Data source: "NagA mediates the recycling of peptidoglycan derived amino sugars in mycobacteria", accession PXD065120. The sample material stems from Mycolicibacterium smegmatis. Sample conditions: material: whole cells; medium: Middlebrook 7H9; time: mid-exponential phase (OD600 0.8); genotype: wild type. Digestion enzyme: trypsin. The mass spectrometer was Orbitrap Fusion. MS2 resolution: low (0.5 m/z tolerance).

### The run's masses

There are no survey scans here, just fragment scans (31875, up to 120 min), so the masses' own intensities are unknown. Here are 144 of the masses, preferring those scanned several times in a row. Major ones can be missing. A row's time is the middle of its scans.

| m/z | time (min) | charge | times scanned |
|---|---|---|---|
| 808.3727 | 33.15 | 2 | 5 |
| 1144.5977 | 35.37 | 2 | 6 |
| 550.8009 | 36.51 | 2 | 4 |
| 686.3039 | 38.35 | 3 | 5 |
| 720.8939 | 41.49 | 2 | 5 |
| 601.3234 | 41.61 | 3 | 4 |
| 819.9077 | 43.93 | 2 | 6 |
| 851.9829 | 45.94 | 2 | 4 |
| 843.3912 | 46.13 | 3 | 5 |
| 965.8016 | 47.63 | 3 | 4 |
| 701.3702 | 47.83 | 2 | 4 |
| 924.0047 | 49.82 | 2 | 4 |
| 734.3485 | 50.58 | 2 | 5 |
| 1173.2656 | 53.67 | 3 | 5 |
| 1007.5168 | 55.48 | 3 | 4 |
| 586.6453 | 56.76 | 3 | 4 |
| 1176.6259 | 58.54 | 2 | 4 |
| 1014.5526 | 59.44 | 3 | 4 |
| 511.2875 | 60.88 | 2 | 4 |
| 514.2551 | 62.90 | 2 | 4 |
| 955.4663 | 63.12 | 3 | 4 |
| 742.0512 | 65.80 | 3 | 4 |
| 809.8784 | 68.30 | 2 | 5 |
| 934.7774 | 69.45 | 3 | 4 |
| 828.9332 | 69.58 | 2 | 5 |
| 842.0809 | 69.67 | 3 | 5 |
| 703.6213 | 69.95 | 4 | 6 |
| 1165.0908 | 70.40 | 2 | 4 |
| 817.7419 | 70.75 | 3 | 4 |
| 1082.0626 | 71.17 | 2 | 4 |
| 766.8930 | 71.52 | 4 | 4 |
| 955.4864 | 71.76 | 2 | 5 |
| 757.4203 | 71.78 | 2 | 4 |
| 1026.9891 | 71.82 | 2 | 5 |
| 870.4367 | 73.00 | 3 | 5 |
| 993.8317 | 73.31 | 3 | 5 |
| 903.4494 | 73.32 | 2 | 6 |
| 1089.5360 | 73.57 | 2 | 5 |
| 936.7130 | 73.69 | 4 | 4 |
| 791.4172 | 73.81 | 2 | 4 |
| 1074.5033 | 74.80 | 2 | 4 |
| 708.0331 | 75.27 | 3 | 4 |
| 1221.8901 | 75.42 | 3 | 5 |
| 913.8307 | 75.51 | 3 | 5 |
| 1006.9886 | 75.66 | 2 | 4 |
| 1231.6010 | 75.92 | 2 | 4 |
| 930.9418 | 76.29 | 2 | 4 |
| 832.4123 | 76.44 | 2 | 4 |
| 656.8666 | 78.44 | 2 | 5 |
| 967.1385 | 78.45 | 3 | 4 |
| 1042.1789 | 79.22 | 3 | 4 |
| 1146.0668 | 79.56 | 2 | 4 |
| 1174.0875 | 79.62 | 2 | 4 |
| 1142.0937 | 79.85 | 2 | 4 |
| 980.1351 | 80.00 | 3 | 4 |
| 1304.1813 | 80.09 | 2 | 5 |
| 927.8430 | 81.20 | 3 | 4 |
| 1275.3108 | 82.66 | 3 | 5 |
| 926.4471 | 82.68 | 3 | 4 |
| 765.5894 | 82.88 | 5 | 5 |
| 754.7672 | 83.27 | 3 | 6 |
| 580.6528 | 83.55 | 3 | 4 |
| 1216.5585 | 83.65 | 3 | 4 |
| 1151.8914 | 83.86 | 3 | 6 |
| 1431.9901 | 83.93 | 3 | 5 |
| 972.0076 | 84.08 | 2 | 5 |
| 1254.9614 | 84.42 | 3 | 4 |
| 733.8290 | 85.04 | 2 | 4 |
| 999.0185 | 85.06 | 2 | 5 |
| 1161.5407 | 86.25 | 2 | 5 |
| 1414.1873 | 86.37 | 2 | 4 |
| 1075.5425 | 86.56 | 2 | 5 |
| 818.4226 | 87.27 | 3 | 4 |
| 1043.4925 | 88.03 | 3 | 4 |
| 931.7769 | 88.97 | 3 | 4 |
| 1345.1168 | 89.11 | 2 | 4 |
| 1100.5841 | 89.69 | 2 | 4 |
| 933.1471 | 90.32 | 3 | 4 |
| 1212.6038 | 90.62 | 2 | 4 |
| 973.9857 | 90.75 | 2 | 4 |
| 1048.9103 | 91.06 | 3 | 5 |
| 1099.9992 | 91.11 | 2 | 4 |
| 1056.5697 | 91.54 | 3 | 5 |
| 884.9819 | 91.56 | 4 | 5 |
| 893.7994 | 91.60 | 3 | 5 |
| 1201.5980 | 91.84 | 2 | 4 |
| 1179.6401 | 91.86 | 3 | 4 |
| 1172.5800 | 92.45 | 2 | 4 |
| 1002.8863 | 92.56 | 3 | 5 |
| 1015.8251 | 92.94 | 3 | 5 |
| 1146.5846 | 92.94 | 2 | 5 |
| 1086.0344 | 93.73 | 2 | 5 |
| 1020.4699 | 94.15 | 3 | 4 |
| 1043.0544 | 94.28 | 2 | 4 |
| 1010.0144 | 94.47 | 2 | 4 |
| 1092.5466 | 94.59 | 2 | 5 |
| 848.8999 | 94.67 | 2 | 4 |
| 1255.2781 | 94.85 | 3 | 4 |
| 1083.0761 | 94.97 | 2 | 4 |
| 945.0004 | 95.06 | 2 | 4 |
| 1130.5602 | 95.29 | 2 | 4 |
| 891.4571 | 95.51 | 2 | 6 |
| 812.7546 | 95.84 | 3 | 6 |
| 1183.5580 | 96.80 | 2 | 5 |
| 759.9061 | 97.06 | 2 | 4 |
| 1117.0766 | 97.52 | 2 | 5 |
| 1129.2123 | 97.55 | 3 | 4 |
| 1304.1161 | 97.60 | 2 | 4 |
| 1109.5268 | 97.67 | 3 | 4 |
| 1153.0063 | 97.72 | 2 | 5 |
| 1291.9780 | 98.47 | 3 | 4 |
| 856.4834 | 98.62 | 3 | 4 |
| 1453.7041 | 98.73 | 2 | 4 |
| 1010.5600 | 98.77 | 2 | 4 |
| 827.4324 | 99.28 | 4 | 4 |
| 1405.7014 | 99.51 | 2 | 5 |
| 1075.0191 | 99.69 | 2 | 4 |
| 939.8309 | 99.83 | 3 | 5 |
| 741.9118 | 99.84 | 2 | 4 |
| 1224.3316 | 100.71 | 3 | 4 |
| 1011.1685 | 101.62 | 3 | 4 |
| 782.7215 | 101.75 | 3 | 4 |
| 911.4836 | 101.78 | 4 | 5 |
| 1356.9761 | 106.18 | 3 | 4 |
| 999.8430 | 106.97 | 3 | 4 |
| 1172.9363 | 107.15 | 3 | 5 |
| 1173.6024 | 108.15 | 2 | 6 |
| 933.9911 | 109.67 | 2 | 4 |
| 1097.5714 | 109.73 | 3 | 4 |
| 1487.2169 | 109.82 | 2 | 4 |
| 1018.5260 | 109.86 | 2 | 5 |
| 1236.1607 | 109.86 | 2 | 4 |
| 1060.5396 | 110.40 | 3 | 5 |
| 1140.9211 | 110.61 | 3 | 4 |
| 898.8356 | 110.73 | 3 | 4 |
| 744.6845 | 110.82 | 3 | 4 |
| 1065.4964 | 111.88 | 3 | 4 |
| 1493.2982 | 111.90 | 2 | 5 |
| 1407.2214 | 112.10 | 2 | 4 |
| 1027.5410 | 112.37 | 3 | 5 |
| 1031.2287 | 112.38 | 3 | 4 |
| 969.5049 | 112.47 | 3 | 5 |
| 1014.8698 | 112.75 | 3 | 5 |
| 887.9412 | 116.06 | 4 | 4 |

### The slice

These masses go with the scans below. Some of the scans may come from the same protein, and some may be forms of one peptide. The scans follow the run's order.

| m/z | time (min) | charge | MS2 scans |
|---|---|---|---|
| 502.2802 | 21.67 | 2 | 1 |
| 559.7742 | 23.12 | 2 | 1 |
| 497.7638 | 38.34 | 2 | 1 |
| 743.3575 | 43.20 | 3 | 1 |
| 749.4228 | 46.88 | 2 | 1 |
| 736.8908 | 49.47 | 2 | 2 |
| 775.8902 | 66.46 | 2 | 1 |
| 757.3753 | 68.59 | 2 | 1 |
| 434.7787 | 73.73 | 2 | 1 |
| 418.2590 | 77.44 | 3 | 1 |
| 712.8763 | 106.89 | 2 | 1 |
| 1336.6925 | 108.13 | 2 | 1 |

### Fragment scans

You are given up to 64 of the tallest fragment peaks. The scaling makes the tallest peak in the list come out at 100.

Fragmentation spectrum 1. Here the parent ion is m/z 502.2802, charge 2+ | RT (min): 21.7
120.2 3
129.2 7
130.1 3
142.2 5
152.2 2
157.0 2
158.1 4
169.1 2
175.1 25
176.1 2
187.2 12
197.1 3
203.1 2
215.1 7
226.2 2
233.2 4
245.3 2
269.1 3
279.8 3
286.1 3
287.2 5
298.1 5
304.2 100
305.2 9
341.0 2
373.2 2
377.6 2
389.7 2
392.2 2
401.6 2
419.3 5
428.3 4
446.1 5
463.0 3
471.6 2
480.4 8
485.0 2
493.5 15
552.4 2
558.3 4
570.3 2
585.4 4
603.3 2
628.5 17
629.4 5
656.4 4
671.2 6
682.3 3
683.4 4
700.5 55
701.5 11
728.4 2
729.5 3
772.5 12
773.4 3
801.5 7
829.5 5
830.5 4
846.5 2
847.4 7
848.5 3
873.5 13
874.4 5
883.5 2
Labelled peaks:
y1 175.1
y2 304.2
y3 419.3
b2 215.1
b5 585.4
b6 700.5
b7 829.5
y1-NH3 158.1
y2-H2O 286.1
y2-NH3 287.2
y4-NH3 558.3
y6-NH3 772.5
y7-NH3 873.5
b2-H2O 197.1
b3-H2O 298.1
b6-NH3 683.4
a2 187.2
a7 801.5
precursor-H2O++ 493.5
b6 isotope 701.5
y6-NH3 isotope 773.4
y7-NH3 isotope 874.4
Possible sequences:
  LTTLRDER, secure

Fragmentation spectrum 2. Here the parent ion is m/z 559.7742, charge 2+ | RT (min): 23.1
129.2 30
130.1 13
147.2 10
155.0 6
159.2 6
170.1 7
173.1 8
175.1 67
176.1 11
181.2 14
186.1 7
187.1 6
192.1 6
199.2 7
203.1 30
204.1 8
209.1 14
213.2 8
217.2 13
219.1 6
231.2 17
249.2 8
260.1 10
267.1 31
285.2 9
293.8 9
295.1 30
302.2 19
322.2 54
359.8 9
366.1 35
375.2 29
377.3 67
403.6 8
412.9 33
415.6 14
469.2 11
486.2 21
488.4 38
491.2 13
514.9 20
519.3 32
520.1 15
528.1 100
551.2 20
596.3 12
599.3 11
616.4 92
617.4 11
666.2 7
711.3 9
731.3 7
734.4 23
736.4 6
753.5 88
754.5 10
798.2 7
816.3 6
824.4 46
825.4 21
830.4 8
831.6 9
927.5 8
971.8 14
Labelled peaks:
y1 175.1
y3 375.2
y4 488.4
y5 616.4
y6 753.5
y6++ 377.3
y7 824.4
y7++ 412.9
b2 295.1
b3 366.1
y5-NH3 599.3
y6-NH3 736.4
b8-NH3 927.5
a2 267.1
y8++ or b4-NH3 486.2
y5 isotope 617.4
y6 isotope 754.5
y7 isotope 825.4
Possible sequences:
  M(+15.99)FAHQIAER, secure

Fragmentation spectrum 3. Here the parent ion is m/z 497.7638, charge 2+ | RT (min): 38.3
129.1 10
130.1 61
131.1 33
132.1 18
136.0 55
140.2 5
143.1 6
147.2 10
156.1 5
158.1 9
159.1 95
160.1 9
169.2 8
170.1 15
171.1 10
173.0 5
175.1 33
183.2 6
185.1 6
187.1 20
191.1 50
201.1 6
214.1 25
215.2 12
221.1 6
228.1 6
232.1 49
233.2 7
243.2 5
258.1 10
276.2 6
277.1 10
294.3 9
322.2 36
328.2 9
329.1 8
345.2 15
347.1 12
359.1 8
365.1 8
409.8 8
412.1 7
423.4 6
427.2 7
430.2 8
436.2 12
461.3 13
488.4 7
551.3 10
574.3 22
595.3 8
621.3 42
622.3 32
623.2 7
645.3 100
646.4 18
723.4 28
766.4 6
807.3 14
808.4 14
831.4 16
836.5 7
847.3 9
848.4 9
Labelled peaks:
y1 147.2
y2 294.3
y3 365.1
y4 436.2
y5 551.3
y6 622.3
y7 723.4
y8 836.5
b2 159.1
y1-H2O 129.1
y2-NH3 277.1
y3-H2O 347.1
a4 345.2
y6 isotope 623.2
Possible sequences:
  SALTADAAFK, secure

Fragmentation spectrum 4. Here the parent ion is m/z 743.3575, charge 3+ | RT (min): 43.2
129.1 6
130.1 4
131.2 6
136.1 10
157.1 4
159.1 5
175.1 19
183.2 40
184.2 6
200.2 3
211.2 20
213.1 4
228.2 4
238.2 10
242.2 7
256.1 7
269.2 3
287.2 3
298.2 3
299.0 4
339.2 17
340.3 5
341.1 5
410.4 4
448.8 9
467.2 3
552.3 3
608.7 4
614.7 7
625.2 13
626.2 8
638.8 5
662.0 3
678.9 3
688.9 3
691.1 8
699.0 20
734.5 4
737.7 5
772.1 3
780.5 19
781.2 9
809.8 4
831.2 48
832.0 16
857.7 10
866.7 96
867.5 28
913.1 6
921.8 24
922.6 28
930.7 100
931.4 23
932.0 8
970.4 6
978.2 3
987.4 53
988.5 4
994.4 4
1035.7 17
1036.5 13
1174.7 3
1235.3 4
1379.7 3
Labelled peaks:
y1 175.1
y3 467.2
y5 625.2
y7++ 448.8
y12++ 699.0
y13++ 780.5
y14++ 831.2
y15++ 866.7
y16++ 930.7
y17++ 987.4
y18++ 1035.7
y18+++ 691.1
b2 159.1
b3 256.1
y1-H2O 157.1
y8-NH3 994.4
b3-H2O 238.2
a3 228.2
y15-H2O++ or y15-NH3++ 857.7
y16-NH3++ or y16-H2O++ 921.8
imm. Y 136.1
Possible sequences:
  ASPLQATYGQTVDRDSAYER, secure

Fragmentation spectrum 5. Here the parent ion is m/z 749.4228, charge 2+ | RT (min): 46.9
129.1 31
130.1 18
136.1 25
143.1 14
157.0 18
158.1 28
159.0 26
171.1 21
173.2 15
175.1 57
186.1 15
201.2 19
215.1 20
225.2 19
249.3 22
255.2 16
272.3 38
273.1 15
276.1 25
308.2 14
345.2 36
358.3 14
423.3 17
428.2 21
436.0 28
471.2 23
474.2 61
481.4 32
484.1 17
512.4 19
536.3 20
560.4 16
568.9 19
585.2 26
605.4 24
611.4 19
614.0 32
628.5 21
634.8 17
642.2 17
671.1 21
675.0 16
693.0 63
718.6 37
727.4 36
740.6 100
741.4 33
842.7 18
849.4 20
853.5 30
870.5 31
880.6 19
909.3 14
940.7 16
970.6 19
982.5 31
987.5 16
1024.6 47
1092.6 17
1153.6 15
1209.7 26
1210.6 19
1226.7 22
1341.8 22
Labelled peaks:
y1 175.1
y3 428.2
y5 628.5
y7++ 436.0
y13++ 693.0
b2 171.1
y1-NH3 158.1
y4-NH3 512.4
y5-NH3 611.4
b6-H2O 481.4
a2 143.1
a5 358.3
a6 471.2
y2-NH3 or b3-NH3 255.2
y2 or b3 272.3
y11++ or b12++ 614.0
y7-NH3 or b9-NH3 853.5
y7 or b9 870.5
b12-NH3 or y11-NH3 1209.7
y11 or b12 1226.7
precursor-H2O++ 740.6
Possible sequences:
  IGTGGLELEVTRPR, secure

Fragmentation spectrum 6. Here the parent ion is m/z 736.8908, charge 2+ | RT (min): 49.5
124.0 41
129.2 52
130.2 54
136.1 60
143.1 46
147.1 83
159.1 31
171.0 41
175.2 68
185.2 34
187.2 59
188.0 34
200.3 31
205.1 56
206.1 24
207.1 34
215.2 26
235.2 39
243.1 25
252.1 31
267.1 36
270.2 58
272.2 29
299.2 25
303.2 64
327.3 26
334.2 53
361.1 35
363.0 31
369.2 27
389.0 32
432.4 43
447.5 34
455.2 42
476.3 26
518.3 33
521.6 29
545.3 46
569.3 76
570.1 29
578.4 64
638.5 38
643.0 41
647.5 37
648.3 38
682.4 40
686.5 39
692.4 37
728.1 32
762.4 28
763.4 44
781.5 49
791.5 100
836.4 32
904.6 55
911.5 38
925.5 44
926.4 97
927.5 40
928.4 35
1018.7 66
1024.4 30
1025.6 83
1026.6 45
Labelled peaks:
y1 147.1
y3 303.2
y4 432.4
y5 545.3
y6 692.4
y7 791.5
y8 904.6
y9 1018.7
y10++ 578.4
y11++ 643.0
y12++ 686.5
b4 455.2
b5 569.3
b6 682.4
b7 781.5
b9++ 521.6
b7-H2O 763.4
b9-NH3 1024.4
precursor-H2O++ 728.1
b5 isotope 570.1
Possible sequences:
  TSEHNIVFLEGVK, secure

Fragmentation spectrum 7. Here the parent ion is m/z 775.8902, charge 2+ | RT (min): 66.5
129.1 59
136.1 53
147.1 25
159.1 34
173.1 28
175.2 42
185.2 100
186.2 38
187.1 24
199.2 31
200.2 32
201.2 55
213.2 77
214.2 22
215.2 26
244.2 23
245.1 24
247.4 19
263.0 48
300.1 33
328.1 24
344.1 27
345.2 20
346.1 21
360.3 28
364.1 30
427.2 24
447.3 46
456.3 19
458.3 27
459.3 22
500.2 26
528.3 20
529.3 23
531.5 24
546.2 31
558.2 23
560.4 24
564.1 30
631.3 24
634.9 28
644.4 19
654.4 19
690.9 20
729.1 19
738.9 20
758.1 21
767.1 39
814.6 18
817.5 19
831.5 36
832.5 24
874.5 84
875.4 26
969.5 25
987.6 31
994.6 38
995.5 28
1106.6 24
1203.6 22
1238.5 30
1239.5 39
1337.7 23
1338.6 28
Labelled peaks:
y1 147.1
y4 360.3
y5 447.3
y6 560.4
y7 631.3
y9 817.5
y10 874.5
y11 987.6
y13 1203.6
b2 201.2
b5 564.1
y1-H2O 129.1
y2-H2O 200.2
b5-H2O 546.2
a2 173.1
precursor-H2O++ 767.1
y10 isotope 875.4
Possible sequences:
  SLM(+15.99)DTIGADAISAAAK, secure

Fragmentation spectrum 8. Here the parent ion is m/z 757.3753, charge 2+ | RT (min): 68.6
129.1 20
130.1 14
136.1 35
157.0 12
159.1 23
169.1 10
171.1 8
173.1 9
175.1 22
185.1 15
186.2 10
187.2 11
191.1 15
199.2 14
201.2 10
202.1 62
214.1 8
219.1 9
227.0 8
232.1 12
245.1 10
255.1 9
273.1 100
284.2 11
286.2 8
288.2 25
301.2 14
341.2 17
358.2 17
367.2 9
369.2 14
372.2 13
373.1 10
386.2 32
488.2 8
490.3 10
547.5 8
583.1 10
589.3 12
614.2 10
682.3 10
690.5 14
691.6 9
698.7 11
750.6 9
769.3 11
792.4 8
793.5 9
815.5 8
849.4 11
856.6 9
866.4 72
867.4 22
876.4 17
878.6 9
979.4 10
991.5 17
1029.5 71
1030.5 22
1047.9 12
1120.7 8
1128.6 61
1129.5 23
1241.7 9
Labelled peaks:
y1 175.1
y2 232.1
y6 769.3
y7 866.4
y8 1029.5
y9 1128.6
y10 1241.7
b2 202.1
b3 273.1
b4 386.2
y1-H2O 157.0
y2-H2O 214.1
y3-H2O 301.2
y7-NH3 849.4
b2-NH3 185.1
b3-H2O 255.1
b4-NH3 369.2
a3 245.1
a4 358.2
imm. Y 136.1
imm. W 159.1
y7 isotope 867.4
y8 isotope 1030.5
y9 isotope 1129.5
Possible sequences:
  SNAIVYPTWYSGR, secure

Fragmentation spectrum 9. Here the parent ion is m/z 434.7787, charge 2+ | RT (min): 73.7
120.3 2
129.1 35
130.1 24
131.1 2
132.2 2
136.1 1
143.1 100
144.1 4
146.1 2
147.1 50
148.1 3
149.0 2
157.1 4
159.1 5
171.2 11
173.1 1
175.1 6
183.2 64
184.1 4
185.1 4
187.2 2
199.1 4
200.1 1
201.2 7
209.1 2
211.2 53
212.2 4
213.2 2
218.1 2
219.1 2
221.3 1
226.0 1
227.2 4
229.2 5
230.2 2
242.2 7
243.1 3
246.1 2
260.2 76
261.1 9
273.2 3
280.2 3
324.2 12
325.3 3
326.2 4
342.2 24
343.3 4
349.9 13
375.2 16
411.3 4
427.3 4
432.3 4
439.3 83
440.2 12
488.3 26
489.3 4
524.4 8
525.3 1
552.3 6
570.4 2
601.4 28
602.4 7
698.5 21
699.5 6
Labelled peaks:
y1 147.1
y2 260.2
y3 375.2
y4 488.3
y5 601.4
y6 698.5
y6++ 349.9
b2 171.2
y1-H2O 129.1
y2-H2O 242.2
a2 143.1
y4 isotope 489.3
y5 isotope 602.4
y6 isotope 699.5
Possible sequences:
  GLPLLDIK, secure

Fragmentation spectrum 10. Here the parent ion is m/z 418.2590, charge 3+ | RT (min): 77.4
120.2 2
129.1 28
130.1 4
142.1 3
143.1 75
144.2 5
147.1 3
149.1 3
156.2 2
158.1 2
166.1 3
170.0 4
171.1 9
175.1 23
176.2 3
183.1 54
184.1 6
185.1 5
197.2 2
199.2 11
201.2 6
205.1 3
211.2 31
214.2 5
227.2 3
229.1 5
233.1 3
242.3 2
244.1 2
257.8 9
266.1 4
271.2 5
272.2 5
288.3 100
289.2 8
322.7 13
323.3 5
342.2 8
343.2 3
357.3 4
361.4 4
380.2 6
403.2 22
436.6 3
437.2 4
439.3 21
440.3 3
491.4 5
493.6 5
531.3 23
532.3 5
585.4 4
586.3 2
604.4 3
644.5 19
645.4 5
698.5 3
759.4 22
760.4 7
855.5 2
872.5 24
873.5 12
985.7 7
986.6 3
Relative to scan 9, this peptide measures about 384.21 Da heavier. The peaks in common include scan 9's b2. Shifted by that mass: that scan's y1 to 531.3 (y4 here), y2 to 644.5 (y5 here), y3 to 759.4 (y6 here), y4 to 872.5 (y7 here), y5 to 985.7 (y8 here).
Labelled peaks:
y1 175.1
y2 288.3
y3 403.2
y4 531.3
y4++ 266.1
y5 644.5
y5++ 322.7
y6 759.4
y6++ 380.2
y7 872.5
y8 985.7
y8++ 493.6
b2 171.1
y1-NH3 158.1
y2-NH3 271.2
y7-NH3 855.5
a2 143.1
y4 isotope 532.3
y5 isotope 645.4
y6 isotope 760.4
y7 isotope 873.5
y8 isotope 986.6
Possible sequences:
  GLPLLDIKDLR, secure

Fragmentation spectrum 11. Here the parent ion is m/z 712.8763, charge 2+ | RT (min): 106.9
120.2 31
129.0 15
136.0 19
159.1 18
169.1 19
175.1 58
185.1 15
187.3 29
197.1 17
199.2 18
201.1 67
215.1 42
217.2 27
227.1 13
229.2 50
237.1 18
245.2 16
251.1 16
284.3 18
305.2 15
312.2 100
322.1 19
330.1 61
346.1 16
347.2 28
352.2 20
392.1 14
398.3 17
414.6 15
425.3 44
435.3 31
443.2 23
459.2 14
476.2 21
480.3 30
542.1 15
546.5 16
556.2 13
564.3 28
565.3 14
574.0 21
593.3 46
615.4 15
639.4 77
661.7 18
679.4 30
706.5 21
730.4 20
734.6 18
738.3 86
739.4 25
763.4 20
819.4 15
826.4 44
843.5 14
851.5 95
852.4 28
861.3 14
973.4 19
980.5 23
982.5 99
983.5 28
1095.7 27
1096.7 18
Labelled peaks:
y1 175.1
y3 347.2
y4 476.2
y5 639.4
y6 738.3
y7 851.5
y8 982.5
y9 1095.7
b2 229.2
b3 330.1
b4 443.2
b3-H2O 312.2
b4-H2O 425.3
a2 201.1
imm. Y 136.0
y6 isotope 739.4
y7 isotope 852.4
y8 isotope 983.5
y9 isotope 1096.7
Possible sequences:
  DLTLMLVYEATR, secure

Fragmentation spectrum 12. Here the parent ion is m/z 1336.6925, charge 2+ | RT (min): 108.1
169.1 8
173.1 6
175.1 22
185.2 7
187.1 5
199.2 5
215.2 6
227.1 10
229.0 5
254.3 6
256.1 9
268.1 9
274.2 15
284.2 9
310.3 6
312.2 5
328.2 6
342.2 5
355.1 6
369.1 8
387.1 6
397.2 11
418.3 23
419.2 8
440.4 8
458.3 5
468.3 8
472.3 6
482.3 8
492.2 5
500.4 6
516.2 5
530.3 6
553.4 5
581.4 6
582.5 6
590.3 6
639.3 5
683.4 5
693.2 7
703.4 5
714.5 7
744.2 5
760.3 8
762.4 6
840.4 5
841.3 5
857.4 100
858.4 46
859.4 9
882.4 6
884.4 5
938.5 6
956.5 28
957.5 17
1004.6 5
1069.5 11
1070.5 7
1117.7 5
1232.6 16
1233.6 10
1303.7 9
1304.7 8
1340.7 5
Labelled peaks:
y1 175.1
y4 418.3
y6 590.3
y7 703.4
y8 760.3
y9 857.4
y10 956.5
y11 1069.5
y12 1232.6
y13 1303.7
b2 227.1
b3 328.2
b5 500.4
b7 714.5
y5-NH3 516.2
y9-NH3 840.4
y10-H2O 938.5
b3-H2O 310.3
b5-H2O 482.3
b6-H2O 581.4
b9-H2O 882.4
a2 199.2
a5 472.3
y4 isotope 419.2
y9 isotope 858.4
y10 isotope 957.5
y11 isotope 1070.5
y12 isotope 1233.6
y13 isotope 1304.7
Possible sequences:
  LITATVDEGLNEIAYIVPGLGDAGDR, secure

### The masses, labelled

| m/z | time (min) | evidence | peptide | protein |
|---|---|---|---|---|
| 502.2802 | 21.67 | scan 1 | LTTLRDER | upp |
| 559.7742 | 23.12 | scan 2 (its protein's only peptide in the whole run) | M(+15.99)FAHQIAER | protein-tyrosine-phosphatase (A0R098) (rests on one peptide) |
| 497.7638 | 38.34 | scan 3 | SALTADAAFK | Homoserine O-acetyltransferase (I7GG46) |
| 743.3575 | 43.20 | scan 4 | ASPLQATYGQTVDRDSAYER | ATP/GTP-binding site motif A (I7G5W6) |
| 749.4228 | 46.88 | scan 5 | IGTGGLELEVTRPR | Mosc domain protein (A0QXZ9) |
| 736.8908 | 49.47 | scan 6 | TSEHNIVFLEGVK | Homoserine O-acetyltransferase (I7GG46) |
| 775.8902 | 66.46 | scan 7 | SLM(+15.99)DTIGADAISAAAK | ATP/GTP-binding site motif A (I7G5W6) |
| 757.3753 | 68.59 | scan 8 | SNAIVYPTWYSGR | Homoserine O-acetyltransferase (I7GG46) |
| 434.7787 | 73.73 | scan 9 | GLPLLDIK | ATP/GTP-binding site motif A (I7G5W6) |
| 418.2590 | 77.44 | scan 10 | GLPLLDIKDLR | ATP/GTP-binding site motif A (I7G5W6) |
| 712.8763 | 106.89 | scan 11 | DLTLMLVYEATR | upp |
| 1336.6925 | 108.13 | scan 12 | LITATVDEGLNEIAYIVPGLGDAGDR | upp |

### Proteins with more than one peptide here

- Scans 1, 11 and 12: 3 peptides of Uracil phosphoribosyltransferase (upp, A0QT32). These scans cover residues 15-22, 34-45 and 177-202 of its 207 residues.
- Scans 3, 6 and 8: 3 peptides of Homoserine O-acetyltransferase (MSMEI_6590, I7GG46). These scans cover residues 61-73 and 180-202 of its 361 residues.
- Scans 4, 7, 9 and 10: 4 peptides of ATP/GTP-binding site motif A (MSMEI_4606, I7G5W6). These scans cover residues 257-267 and 498-533 of its 609 residues.